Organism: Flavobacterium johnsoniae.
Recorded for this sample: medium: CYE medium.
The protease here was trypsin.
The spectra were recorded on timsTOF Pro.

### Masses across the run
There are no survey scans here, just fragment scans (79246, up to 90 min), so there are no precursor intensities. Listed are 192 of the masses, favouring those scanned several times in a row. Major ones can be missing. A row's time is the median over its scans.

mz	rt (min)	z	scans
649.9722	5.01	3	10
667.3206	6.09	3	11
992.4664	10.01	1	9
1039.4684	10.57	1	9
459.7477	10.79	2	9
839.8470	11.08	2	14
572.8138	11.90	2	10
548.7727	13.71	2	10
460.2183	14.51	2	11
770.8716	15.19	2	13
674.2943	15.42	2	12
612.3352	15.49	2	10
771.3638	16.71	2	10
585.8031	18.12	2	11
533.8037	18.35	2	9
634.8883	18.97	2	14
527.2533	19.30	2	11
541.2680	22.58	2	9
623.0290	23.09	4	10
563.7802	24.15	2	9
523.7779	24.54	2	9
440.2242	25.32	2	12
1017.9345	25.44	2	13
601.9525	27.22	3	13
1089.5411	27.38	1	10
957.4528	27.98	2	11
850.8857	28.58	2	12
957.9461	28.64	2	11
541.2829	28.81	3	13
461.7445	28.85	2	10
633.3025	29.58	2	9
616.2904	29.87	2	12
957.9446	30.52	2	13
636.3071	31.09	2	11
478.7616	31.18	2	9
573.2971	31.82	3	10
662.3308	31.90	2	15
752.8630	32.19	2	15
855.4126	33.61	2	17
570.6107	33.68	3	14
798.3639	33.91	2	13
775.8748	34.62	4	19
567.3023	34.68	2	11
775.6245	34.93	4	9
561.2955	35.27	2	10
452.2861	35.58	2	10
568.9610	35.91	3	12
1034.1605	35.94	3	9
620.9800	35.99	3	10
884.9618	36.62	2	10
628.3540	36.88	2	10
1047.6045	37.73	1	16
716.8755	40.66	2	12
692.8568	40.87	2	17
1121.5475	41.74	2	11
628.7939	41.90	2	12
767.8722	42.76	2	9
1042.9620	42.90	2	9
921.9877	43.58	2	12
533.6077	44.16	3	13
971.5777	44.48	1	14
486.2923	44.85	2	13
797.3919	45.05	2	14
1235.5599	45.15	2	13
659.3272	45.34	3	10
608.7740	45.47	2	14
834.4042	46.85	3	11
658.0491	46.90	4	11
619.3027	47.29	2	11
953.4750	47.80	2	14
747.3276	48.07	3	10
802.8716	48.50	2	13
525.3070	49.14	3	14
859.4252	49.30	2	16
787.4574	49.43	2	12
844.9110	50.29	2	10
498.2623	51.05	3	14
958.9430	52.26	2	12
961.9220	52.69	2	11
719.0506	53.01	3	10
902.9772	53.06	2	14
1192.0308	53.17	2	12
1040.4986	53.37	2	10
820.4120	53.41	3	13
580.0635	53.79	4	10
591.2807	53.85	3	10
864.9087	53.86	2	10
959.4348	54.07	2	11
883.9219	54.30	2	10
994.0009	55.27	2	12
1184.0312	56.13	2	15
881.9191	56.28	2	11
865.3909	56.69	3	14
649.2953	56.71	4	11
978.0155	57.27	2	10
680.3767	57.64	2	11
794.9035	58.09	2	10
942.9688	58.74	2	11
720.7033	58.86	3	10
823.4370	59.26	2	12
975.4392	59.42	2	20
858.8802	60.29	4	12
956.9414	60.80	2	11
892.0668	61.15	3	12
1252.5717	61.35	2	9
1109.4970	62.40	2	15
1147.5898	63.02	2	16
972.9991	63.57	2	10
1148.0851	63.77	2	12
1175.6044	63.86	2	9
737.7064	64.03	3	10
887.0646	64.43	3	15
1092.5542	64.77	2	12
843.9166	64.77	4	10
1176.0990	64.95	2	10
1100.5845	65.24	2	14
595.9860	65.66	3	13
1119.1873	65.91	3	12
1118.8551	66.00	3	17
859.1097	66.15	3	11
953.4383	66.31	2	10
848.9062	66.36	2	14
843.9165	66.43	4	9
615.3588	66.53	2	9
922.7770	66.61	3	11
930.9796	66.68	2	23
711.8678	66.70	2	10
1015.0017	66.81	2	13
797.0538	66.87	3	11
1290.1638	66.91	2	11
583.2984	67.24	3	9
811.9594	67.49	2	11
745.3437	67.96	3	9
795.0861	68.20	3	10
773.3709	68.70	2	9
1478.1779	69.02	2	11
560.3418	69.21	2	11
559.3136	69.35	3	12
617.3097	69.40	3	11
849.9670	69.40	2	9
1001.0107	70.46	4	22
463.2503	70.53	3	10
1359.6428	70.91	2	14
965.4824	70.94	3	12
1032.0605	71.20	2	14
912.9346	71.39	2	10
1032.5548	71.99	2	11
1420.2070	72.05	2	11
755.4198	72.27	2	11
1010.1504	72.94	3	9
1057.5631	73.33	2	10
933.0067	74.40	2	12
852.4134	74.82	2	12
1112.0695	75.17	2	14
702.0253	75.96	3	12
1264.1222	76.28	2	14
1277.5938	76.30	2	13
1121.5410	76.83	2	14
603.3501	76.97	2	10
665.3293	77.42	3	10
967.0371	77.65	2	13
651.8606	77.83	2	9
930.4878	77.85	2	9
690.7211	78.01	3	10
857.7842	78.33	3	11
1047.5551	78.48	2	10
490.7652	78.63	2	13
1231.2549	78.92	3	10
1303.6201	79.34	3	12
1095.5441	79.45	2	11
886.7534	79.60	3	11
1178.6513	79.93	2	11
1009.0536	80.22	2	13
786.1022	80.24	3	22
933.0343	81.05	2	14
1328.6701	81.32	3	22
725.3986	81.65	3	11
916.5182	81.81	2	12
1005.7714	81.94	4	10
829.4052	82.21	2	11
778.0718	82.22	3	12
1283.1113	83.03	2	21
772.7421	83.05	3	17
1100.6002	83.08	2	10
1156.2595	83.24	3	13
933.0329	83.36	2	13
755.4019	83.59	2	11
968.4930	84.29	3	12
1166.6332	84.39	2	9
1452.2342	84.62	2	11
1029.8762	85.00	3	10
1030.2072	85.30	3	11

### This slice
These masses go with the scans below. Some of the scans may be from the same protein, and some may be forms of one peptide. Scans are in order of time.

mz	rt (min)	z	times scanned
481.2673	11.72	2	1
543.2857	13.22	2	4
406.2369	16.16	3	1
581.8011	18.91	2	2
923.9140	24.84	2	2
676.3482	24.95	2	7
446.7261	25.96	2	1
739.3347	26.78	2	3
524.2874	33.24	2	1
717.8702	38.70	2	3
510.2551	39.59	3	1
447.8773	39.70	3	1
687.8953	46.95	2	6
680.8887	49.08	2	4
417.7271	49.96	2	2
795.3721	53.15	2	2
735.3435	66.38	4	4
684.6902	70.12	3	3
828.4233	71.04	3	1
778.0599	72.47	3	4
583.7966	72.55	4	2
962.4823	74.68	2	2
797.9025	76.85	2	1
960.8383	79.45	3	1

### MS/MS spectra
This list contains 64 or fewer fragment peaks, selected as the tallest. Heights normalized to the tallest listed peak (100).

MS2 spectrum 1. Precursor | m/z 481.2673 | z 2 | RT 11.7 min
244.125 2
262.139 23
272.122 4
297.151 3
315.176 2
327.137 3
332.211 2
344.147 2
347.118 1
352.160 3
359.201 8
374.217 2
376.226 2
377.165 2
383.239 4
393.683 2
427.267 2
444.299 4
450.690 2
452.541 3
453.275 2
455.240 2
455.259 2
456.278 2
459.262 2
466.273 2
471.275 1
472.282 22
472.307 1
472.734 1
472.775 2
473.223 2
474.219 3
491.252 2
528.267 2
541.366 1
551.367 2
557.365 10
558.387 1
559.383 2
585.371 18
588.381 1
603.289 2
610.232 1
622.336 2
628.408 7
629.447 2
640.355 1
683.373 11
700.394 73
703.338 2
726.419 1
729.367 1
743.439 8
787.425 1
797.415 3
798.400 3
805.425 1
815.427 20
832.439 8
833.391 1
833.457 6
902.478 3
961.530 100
Best hit: RTTLIDDK
ID confidence: 99%
Competing matches: none in contention
Identified fragments:
244.125 y2-H2O
262.139 y2
359.201 b3
377.165 y3
455.259 b4-NH3
472.282 b4
473.223 y4-NH3
585.371 b5
683.373 b6-NH3
700.394 b6
787.425 a7
797.415 b7-H2O
798.400 b7-NH3
805.425 y7
815.427 b7
961.530 prec

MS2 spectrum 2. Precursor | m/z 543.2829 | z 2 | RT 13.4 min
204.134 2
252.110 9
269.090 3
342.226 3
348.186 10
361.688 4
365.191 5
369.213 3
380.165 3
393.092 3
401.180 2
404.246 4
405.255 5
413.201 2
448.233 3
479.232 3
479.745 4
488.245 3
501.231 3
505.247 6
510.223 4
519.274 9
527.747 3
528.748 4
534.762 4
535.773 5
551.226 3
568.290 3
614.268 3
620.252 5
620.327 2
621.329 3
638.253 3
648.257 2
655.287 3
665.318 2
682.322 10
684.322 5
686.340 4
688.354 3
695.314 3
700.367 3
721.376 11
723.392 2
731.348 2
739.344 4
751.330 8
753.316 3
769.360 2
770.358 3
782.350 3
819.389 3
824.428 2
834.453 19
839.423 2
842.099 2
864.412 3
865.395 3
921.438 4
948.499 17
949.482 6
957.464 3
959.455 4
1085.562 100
Best hit: HNITTDSLGK
ID confidence: 99%
Competing matches: none in contention
Identified fragments:
204.134 y2
252.110 b2
365.191 b3
404.246 y4
448.233 b4-H2O
519.274 y5
534.762 prec-NH3²⁺
620.327 y6
682.322 b6
721.376 y7
751.330 b7-H2O
769.360 b7
834.453 y8
864.412 b8-H2O
865.395 b8-NH3
921.438 b9-H2O
948.499 y9
1085.562 prec

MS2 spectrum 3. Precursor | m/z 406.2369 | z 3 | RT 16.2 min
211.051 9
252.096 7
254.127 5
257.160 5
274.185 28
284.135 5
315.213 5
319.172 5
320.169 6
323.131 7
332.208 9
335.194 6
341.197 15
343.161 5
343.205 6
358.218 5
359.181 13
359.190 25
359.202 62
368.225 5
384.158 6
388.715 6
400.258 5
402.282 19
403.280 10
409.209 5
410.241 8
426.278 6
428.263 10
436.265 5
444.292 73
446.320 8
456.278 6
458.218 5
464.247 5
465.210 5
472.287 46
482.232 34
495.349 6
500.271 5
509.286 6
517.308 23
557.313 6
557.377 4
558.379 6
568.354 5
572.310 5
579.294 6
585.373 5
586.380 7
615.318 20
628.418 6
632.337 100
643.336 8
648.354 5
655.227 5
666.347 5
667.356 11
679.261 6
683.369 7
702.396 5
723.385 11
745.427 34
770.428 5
Relative to scan 1, this peptide measures about 255.17 Da heavier. Shared peaks include scan 1's b3, b4 and b5. Moved by the same mass: scan 1's y2 to 517.308 (y4 here), y3 to 632.337 (y5 here).
Best hit: RTTLIDDKVR
ID confidence: 99%
Competing matches: none in contention
Identified fragments:
257.160 y2-NH3
274.185 y2
341.197 b3-H2O
359.202 b3
402.282 y3
444.292 a4
472.287 b4
517.308 y4
557.377 a5
568.354 b5-NH3
585.373 b5
615.318 y5-NH3
632.337 y5
683.369 b6-NH3
745.427 y6

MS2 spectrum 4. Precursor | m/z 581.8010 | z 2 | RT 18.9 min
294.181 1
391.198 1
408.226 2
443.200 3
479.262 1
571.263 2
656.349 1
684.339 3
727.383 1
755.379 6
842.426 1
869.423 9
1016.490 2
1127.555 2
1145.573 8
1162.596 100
Best hit: NRGDQLANFK
ID confidence: 99%
Competing matches: none in contention
Identified fragments:
294.181 y2
391.198 y3-NH3
408.226 y3
443.200 b4
479.262 y4
571.263 b5
656.349 a6
684.339 b6
727.383 a7
755.379 b7
869.423 b8
1016.490 b9
1162.596 prec

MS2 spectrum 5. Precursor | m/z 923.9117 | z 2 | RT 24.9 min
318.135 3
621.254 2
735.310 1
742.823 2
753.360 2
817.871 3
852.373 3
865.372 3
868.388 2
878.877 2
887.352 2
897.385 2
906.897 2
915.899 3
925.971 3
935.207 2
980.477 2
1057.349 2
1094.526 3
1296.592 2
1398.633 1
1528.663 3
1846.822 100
Best hit: TNFSTSDNINYRDGDK
ID confidence: 90%
Competing matches: none in contention
Identified fragments:
621.254 b6-NH3
742.823 y13²⁺
753.360 y6
980.477 y8
1094.526 y9
1296.592 y11
1528.663 b13
1846.822 prec

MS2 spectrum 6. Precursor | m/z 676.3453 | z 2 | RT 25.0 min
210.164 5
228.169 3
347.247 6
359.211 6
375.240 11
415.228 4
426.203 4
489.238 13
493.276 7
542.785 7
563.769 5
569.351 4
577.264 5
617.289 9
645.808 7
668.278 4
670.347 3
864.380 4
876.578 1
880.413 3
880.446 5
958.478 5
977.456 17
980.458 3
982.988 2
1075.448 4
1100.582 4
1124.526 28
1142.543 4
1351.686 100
Best hit: KVFPPTEENYK
ID confidence: 90%
Competing matches: none in contention
Identified fragments:
210.164 b2-H2O
228.169 b2
347.247 a3
375.240 b3
489.238 y8²⁺
569.351 b5
880.413 y7
977.456 y8
1124.526 y9
1351.686 prec

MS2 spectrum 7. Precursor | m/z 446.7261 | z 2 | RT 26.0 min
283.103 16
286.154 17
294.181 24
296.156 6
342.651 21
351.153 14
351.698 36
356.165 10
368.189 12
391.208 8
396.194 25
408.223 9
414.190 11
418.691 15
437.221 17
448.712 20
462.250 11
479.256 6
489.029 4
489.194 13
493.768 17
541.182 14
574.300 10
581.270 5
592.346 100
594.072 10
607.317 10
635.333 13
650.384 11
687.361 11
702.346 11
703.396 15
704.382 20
Compared with scan 4, this peptide measures about 270.15 Da lighter. Shared peaks include scan 4's y2, y3 and y4.
Best hit: GDQLANFK
ID confidence: 70%
Competing matches: none in contention
Identified fragments:
283.103 b3-H2O
294.181 y2
396.194 b4-H2O
408.223 y3
479.256 y4
581.270 b6-H2O
592.346 y5

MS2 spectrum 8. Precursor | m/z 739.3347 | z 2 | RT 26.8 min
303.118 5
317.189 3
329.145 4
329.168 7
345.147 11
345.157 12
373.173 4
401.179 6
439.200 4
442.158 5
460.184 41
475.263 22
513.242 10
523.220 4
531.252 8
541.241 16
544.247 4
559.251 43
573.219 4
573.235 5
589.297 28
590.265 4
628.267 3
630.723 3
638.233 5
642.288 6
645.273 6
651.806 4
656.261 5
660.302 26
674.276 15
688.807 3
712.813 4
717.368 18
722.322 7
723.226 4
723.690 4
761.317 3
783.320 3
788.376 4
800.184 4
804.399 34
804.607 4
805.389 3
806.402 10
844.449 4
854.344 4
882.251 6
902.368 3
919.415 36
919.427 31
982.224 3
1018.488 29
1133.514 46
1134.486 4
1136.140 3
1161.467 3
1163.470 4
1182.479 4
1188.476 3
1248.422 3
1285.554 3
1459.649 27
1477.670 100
Best hit: TGWDVDSQNGTAAR
ID confidence: 99%
Competing matches: none in contention
Identified fragments:
317.189 y3
345.157 b3
401.179 int(WDV)
460.184 b4
475.263 y5
541.241 b5-H2O
559.251 b5
589.297 y6
656.261 b6-H2O
660.302 y12²⁺
674.276 b6
688.807 y13²⁺
717.368 y7
761.317 b7
804.399 y8
919.427 y9
1018.488 y10
1133.514 y11
1161.467 b11
1285.554 b13-H2O
1477.670 prec

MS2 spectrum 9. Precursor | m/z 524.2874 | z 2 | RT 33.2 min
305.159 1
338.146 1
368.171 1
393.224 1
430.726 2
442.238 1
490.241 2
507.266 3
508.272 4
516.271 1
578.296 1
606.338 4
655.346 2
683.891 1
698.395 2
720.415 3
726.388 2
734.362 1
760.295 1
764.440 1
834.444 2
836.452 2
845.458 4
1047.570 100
Best hit: GRDLVNAFR
ID confidence: 90%
Competing matches: none in contention
Identified fragments:
305.159 y2-NH3
393.224 y3
442.238 b4
490.241 y4-NH3
507.266 y4
606.338 y5
655.346 b6
698.395 a7
726.388 b7
834.444 y7
1047.570 prec

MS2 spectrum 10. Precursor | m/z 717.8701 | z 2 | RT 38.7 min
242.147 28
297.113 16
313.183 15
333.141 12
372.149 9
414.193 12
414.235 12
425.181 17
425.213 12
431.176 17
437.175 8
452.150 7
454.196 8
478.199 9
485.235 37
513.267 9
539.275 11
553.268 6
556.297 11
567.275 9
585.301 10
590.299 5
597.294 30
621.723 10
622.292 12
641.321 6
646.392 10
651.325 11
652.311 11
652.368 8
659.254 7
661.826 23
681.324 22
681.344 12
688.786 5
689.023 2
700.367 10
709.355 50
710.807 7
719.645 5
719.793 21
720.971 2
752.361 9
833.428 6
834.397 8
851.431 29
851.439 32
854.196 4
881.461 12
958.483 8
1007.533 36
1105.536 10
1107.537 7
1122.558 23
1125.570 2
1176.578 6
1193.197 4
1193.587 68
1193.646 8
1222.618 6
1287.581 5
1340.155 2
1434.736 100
Best hit: LQAN(+0.98)GVGLQQYSR
ID confidence: 99%
Competing matches: none in contention
Identified fragments:
242.147 b2
313.183 b3
372.149 int(QAN(+0.98)G)
425.213 y3
485.235 b5
553.268 y4
567.275 b6-NH3
597.294 y11²⁺
641.321 b7
652.311 y12-H2O²⁺
681.324 y5
709.355 prec-NH3²⁺
833.428 y7-H2O
834.397 y7-NH3
851.439 y7
1007.533 y9
1105.536 y10-NH3
1122.558 y10
1176.578 y11-NH3
1193.587 y11

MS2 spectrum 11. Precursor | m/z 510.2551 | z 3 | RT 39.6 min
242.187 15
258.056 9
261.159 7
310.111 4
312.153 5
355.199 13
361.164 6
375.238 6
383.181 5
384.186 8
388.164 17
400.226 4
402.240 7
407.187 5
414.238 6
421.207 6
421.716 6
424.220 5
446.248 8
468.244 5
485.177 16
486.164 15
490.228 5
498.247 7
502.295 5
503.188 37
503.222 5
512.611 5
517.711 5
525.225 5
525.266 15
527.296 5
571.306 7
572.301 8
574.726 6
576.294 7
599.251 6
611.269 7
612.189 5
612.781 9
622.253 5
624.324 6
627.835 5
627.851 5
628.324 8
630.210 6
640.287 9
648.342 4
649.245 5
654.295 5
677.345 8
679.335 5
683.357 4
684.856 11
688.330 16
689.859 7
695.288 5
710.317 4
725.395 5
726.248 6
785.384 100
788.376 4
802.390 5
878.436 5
Best hit: C(+57.02)NLDLKPYTYNK
ID confidence: 99%
Competing matches: none in contention
Identified fragments:
242.187 int(LK)
258.056 b2-NH3
261.159 y2
384.186 y6-H2O²⁺
388.164 b3
407.187 y3-NH3
421.207 b7²⁺
424.220 y3
485.177 b4-H2O
486.164 b4-NH3
503.188 b4
525.266 y4
571.306 y9²⁺
599.251 b5-NH3
627.835 y10²⁺
684.856 y11²⁺
688.330 y5
785.384 y6

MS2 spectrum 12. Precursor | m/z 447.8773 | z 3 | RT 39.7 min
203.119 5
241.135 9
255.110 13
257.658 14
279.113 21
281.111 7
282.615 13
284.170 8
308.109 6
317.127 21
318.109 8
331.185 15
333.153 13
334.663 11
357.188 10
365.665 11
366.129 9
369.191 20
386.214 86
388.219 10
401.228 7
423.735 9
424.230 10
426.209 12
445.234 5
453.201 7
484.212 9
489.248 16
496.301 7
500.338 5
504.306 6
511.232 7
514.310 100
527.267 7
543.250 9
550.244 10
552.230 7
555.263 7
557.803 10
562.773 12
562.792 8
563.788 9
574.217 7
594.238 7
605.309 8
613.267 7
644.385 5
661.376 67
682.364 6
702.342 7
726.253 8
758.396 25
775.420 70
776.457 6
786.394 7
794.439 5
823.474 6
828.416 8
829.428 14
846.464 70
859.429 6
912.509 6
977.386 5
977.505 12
Best hit: GC(+57.02)FMANFKPNR
ID confidence: 99%
Competing matches: none in contention
Identified fragments:
257.658 y4²⁺
317.127 int(MAN)
333.153 int(ANF)
369.191 y3-NH3
386.214 y3
388.219 y6²⁺
423.735 y7²⁺
489.248 y8²⁺
496.301 y4-H2O
514.310 y4
562.792 y9²⁺
661.376 y5
758.396 y6-NH3
775.420 y6
829.428 y7-NH3
846.464 y7
977.505 y8

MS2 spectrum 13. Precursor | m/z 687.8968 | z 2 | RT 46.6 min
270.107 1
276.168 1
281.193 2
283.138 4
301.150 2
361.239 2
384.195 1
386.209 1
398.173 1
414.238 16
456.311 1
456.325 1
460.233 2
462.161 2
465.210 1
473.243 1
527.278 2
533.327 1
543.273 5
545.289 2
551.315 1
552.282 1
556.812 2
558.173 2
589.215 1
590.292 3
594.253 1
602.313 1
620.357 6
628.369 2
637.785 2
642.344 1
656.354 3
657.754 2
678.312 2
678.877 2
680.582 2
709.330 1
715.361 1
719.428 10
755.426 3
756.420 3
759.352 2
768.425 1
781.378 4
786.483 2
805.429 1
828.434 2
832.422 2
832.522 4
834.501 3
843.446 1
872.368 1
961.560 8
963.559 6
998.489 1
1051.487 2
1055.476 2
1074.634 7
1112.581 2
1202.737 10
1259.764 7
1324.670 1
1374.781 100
Best hit: DGKIEIVSTATIK
ID confidence: 99%
Competing matches: none in contention
Identified fragments:
283.138 b3-H2O
301.150 b3
361.239 y3
414.238 b4
533.327 y5
543.273 b5
620.357 y6
656.354 b6
678.877 prec-H2O²⁺
719.428 y7
755.426 b7
832.522 y8
961.560 y9
1074.634 y10
1202.737 y11
1259.764 y12
1374.781 prec

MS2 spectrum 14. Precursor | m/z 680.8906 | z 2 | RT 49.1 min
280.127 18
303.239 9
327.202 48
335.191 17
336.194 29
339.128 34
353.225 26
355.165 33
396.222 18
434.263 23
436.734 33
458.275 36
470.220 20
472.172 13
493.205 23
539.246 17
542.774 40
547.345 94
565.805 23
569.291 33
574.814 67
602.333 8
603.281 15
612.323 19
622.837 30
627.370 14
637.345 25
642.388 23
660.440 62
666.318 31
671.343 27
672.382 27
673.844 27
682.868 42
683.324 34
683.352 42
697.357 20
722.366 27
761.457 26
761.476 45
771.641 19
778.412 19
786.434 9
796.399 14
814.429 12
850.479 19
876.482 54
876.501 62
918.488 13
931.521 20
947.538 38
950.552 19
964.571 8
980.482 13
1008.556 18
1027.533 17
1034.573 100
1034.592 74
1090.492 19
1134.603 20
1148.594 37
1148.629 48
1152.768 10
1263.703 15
Best hit: VLNSADTIIVTSK
ID confidence: 99%
Competing matches: none in contention
Identified fragments:
327.202 b3
335.191 y3
396.222 b4-H2O
434.263 y4
547.345 y5
565.805 y11-H2O²⁺
574.814 y11²⁺
622.837 y12-NH3²⁺
660.440 y6
672.382 prec-NH3²⁺
683.324 b7-H2O
761.476 y7
786.434 a8
814.429 b8
876.501 y8
947.538 y9
1008.556 b10-H2O
1034.573 y10
1148.629 y11

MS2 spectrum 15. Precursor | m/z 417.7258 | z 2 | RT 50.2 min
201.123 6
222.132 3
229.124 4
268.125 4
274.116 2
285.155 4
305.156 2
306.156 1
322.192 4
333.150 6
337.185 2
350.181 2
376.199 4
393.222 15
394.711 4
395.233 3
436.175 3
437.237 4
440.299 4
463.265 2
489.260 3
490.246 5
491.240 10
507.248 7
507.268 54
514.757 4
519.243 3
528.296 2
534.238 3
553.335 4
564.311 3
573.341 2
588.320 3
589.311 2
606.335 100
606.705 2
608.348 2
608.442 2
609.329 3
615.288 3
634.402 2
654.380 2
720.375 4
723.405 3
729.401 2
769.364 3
Compared with scan 9, the neutral mass is about 213.12 Da lighter. The peaks in common include scan 9's y3, y4 and y5.
Best hit: DLVNAFR
ID confidence: 99%
Competing matches: none in contention
Identified fragments:
201.123 a2
285.155 int(VNA)
305.156 y2-NH3
322.192 y2
376.199 y3-NH3
393.222 y3
489.260 y4-H2O
490.246 y4-NH3
507.268 y4
589.311 y5-NH3
606.335 y5

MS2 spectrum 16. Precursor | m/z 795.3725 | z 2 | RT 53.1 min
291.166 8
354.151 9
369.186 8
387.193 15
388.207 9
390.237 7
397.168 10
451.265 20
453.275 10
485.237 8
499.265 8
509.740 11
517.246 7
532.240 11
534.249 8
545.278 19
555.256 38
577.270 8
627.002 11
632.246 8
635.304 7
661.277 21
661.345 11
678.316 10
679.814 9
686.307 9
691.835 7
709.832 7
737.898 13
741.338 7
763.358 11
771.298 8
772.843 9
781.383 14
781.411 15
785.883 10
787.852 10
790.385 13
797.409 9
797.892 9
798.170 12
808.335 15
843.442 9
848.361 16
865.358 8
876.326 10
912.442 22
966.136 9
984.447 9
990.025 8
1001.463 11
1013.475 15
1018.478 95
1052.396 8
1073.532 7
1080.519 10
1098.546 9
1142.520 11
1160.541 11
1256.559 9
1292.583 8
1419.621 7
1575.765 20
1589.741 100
Best hit: LGYNETMTNN(+0.98)YLR
ID confidence: 75%
Competing matches: LGYNETMTN(+0.98)NYLR, probability 15%
Identified fragments for the leading candidate:
451.265 y3
577.270 b5
661.277 b6-NH3
678.316 b6
781.383 y6
912.442 y7
1013.475 y8
1142.520 y9
1256.559 y10
1419.621 y11

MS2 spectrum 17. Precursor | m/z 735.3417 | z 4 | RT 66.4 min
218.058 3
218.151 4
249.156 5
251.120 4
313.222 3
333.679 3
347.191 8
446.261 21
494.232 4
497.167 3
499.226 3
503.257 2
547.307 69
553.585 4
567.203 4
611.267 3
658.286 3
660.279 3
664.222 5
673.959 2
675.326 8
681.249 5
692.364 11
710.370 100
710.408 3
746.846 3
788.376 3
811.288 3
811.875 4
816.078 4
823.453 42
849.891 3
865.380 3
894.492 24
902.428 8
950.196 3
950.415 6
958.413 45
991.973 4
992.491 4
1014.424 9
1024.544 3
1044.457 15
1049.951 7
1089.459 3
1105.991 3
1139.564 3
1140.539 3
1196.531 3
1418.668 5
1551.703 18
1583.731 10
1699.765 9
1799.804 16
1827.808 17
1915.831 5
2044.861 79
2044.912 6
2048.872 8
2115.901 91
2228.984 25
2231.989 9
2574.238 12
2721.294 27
Best hit: GC(+57.02)FMANFKPNRGDYAADEALYTVEAK
ID confidence: 99%
Competing matches: none in contention
Identified fragments:
218.058 b2
218.151 y2
347.191 y3
446.261 y4
499.226 b13³⁺
547.307 y5
553.585 b14³⁺
567.203 b5
664.222 b6-NH3
681.249 b6
692.364 y6-H2O
710.370 y6
811.288 b7-NH3
823.453 y7
865.380 b15²⁺
894.492 y8
958.413 b17²⁺
991.973 y18²⁺
1014.424 b18-NH3²⁺
1049.951 b19-NH3²⁺
1105.991 b20-H2O²⁺
1196.531 b21²⁺
1915.831 b17
2044.861 b18
2115.901 b19
2228.984 b20
2574.238 y23
2721.294 y24

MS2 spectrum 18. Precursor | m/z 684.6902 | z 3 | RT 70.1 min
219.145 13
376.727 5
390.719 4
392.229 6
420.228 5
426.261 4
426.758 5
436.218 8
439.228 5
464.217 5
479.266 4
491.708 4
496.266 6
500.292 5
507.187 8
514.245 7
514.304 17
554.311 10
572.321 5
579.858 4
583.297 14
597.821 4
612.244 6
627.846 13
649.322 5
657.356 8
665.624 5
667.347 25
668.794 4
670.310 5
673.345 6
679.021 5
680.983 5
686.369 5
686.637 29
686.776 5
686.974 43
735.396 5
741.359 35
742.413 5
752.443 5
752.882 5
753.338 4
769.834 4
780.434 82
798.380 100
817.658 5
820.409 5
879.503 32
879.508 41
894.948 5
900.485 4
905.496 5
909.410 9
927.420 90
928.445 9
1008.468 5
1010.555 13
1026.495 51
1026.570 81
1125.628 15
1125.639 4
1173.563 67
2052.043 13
Best hit: KQQAGPGLVFVEGGTFTMGK
ID confidence: 90%
Competing matches: none in contention
Identified fragments:
390.719 b8²⁺
436.218 y4
439.228 b4-NH3
464.217 y9²⁺
514.304 int(PGLVF)
554.311 b11-H2O²⁺
583.297 y5
627.846 b12²⁺
667.347 b7
679.021 prec-NH3³⁺
735.396 b15²⁺
741.359 y7
752.443 a8
780.434 b8
798.380 y8
879.503 b9
909.410 y9-H2O
927.420 y9
1008.468 y10-H2O
1026.495 y10
1026.570 b10
1125.639 b11
1173.563 y11
2052.043 prec

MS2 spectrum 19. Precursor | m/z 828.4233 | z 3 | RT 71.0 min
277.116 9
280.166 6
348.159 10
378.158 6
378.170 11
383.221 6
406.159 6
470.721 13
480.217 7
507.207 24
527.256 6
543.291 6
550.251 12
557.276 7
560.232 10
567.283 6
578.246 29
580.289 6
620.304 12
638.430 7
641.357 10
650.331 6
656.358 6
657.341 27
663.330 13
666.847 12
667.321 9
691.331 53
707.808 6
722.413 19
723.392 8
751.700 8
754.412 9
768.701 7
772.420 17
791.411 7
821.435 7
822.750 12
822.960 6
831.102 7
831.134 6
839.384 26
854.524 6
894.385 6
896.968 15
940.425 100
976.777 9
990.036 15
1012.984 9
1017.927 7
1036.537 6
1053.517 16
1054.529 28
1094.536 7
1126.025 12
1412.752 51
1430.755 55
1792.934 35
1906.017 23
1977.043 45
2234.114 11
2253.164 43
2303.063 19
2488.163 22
Best hit: TEFEAITNKPISVITN(+0.98)GYDIEK
ID confidence: 85%
Competing matches: none in contention
Identified fragments:
277.116 int(EF)
378.170 b3
406.159 int(EFE)
470.721 y8²⁺
507.207 b4
527.256 y9²⁺
550.251 a5
557.276 b10-H2O²⁺
560.232 b5-H2O
578.246 b5
620.304 y11²⁺
657.341 b12-H2O²⁺
663.330 a6
667.321 y5
691.331 b6
772.420 b14²⁺
822.750 prec-NH3³⁺
839.384 y7
896.968 y16²⁺
940.425 y8
1053.517 y9
1412.752 b13-H2O
1430.755 b13
1792.934 y16
1906.017 y17
1977.043 y18
2253.164 y20

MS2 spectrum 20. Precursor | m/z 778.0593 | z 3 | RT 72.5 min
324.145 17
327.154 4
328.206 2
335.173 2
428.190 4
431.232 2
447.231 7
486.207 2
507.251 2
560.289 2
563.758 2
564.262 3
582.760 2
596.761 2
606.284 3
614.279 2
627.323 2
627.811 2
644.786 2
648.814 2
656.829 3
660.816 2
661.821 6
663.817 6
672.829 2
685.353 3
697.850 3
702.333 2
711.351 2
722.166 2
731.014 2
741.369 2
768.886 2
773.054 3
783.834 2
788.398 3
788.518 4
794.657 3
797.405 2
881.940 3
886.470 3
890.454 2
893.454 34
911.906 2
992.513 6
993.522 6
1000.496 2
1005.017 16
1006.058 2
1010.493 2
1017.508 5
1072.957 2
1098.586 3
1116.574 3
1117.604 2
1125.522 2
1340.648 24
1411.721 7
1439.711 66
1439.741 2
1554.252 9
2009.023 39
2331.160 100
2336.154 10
Best hit: WHPEKPYGMTLVPGGSFIMGK
ID confidence: 90%
Competing matches: none in contention
Identified fragments:
324.145 b2
335.173 y3
431.232 y4-NH3
447.231 y9²⁺
563.758 b9²⁺
564.262 b9²⁺ 13C
614.279 b10²⁺
661.821 b11-H2O²⁺
697.850 y14²⁺
711.351 b12-H2O²⁺
768.886 b13²⁺
788.398 b14-H2O²⁺
797.405 b14²⁺
893.454 y9
992.513 y10
993.522 y10 13C
1005.017 y19²⁺
1340.648 b11
1411.721 a12
1439.711 b12
2009.023 y19

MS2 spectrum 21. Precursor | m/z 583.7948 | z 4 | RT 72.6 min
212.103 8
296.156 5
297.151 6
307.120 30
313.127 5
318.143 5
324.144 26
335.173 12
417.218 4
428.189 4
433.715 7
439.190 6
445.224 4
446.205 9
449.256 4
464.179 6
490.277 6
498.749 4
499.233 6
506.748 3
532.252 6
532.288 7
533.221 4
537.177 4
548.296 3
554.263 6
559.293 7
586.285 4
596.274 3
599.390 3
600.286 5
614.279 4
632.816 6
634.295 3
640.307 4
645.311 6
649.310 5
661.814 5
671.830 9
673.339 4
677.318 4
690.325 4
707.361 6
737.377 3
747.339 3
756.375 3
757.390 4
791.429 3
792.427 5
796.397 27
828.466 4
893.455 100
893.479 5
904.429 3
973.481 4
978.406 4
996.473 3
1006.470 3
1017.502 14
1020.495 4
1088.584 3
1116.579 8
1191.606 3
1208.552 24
Same neutral mass as scan 20, at another charge and at about the same time. The peaks in common include that scan's b2, b10²⁺, y3 and y9.
Best hit: WHPEKPYGMTLVPGGSFIMGK
ID confidence: 90%
Competing matches: none in contention
Identified fragments:
212.103 int(PGG)
318.143 y3-NH3
324.144 b2
335.173 y3
614.279 b10²⁺
661.814 b11-H2O²⁺
796.397 y8
893.455 y9
1088.584 y11-NH3

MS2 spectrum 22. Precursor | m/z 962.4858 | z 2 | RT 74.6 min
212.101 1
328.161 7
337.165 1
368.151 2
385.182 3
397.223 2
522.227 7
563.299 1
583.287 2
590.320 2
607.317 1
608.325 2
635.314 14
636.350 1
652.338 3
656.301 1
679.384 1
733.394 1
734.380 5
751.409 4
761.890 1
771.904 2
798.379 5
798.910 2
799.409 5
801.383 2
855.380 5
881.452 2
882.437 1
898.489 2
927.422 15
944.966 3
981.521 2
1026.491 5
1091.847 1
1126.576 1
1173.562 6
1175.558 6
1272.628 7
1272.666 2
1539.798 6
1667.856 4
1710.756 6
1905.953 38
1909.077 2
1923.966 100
Compared with scan 18, this peptide measures about 128.09 Da lighter. The peaks in common include scan 18's y5, y8, y9, y10 and y11. Shifted by that mass: that scan's b8 to 652.338 (b7 here), b9 to 751.409 (b8 here).
Best hit: QQAGPGLVFVEGGTFTMGK
ID confidence: 99%
Competing matches: none in contention
Identified fragments:
212.101 int(GPG)
328.161 b3
368.151 b4-NH3
385.182 b4
522.227 b6-NH3
583.287 y5
635.314 b7-NH3
652.338 b7
733.394 b8-H2O
734.380 b8-NH3
751.409 b8
761.890 y15-NH3²⁺
798.379 y8
798.910 y16²⁺
881.452 b9-NH3
927.422 y9
1026.491 y10
1126.576 b11
1173.562 y11
1272.628 y12
1539.798 y15
1667.856 y17
1923.966 prec

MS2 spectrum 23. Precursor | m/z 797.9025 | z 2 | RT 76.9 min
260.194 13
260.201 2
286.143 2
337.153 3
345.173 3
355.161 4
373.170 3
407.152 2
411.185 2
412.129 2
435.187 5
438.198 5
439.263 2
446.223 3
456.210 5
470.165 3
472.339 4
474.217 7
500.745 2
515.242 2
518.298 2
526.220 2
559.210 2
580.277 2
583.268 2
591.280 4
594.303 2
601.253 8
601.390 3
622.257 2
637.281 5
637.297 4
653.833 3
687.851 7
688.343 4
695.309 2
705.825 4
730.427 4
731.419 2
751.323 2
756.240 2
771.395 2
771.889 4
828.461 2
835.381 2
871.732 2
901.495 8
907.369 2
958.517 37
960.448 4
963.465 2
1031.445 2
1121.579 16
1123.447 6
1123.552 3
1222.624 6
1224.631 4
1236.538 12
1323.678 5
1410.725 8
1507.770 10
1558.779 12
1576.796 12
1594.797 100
Best hit: SPSTTYGGNEELVLK
ID confidence: 99%
Competing matches: none in contention
Identified fragments:
260.194 y2
345.173 a4
355.161 b4-H2O
373.170 b4
446.223 a5
456.210 b5-H2O
474.217 b5
601.390 y5
637.281 b6
653.833 y12-NH3²⁺
730.427 y6
751.323 b8
901.495 y8
958.517 y9
1121.579 y10
1123.447 b11
1222.624 y11
1236.538 b12
1323.678 y12
1507.770 y14
1594.797 prec

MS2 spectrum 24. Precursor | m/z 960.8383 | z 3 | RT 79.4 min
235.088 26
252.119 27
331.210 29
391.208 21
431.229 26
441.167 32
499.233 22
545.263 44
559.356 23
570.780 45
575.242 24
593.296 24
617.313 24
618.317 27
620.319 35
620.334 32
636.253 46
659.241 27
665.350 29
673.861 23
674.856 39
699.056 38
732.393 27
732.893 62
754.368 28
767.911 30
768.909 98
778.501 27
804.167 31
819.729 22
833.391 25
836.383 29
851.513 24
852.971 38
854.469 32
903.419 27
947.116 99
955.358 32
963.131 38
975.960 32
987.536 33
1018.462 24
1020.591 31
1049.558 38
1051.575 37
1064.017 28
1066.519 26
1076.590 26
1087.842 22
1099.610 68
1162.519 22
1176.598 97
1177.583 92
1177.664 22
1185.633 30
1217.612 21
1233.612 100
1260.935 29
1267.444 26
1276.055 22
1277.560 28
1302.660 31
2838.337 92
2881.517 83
Best hit: LFEYMVSNRPIIAIGPNGSDFADIIK
ID confidence: 60%
Competing matches: none in contention
Identified fragments:
559.356 y5
570.780 b9²⁺
617.313 y12²⁺
665.350 y13-NH3²⁺
673.861 y13²⁺
732.393 b12²⁺
767.911 b13²⁺
852.971 b15²⁺
1049.558 y20²⁺
1176.598 y11
1233.612 y12
1302.660 b24-NH3²⁺

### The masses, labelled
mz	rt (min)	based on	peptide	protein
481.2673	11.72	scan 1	RTTLIDDK	gldJ
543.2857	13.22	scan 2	HNITTDSLGK	gldJ
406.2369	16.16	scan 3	RTTLIDDKVR	gldJ
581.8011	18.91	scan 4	NRGDQLANFK	gldJ
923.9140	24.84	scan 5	TNFSTSDNINYRDGDK	gldJ
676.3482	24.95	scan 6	KVFPPTEENYK	gldJ
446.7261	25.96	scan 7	GDQLANFK (uncertain)	gldJ, if the peptide is right
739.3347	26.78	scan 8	TGWDVDSQNGTAAR	gldJ
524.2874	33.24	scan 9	GRDLVNAFR	gldK
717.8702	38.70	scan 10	LQAN(+0.98)GVGLQQYSR	Glycosyltransferase Family 4 (A0A1M5NYJ2)
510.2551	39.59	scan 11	C(+57.02)NLDLKPYTYNK	Lycopene beta and epsilon cyclase (A5FLG7)
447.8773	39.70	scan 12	GC(+57.02)FMANFKPNR	gldK
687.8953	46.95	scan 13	DGKIEIVSTATIK	gldJ
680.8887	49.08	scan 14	VLNSADTIIVTSK	Glycosyltransferase Family 4 (A0A1M5NYJ2)
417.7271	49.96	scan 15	DLVNAFR	gldK
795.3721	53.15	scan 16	LGYNETMTNN(+0.98)YLR (site uncertain)	gldJ
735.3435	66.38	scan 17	GC(+57.02)FMANFKPNRGDYAADEALYTVEAK	gldK
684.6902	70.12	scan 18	KQQAGPGLVFVEGGTFTMGK	gldJ
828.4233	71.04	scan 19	TEFEAITNKPISVITN(+0.98)GYDIEK	Glycosyltransferase Family 4 (A0A1M5NYJ2)
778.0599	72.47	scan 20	WHPEKPYGMTLVPGGSFIMGK	gldK
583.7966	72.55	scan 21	WHPEKPYGMTLVPGGSFIMGK	gldK
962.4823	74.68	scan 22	QQAGPGLVFVEGGTFTMGK	gldJ
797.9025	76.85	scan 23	SPSTTYGGNEELVLK	gldJ
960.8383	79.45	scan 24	LFEYMVSNRPIIAIGPNGSDFADIIK (uncertain)	Glycosyltransferase Family 4 (A0A1M5NYJ2), if the peptide is right

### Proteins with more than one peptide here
- Scans 1, 2, 3, 4, 5, 6, 8, 13, 16, 18, 22 and 23: 12 peptides of GldJ (gldJ, Q8KRM8). These scans cover residues 37-50, 55-74, 116-126, 143-155, 217-231, 310-319, 394-406, 438-453, 480-489 and 500-509 of its 561 residues. Scan 7 may belong here too.
- Scans 9, 12, 15, 17, 20 and 21: 5 peptides of GldK (gldK, Q5EGM5). These scans cover residues 34-54, 302-310 and 342-367 of its 464 residues.
- Scans 10, 14 and 19: 3 peptides of Glycosyltransferase Family 4 (SAMN05444388_105171, A0A1M5NYJ2). These scans cover residues 200-212, 216-237 and 403-415 of its 427 residues. Scan 24 may belong here too.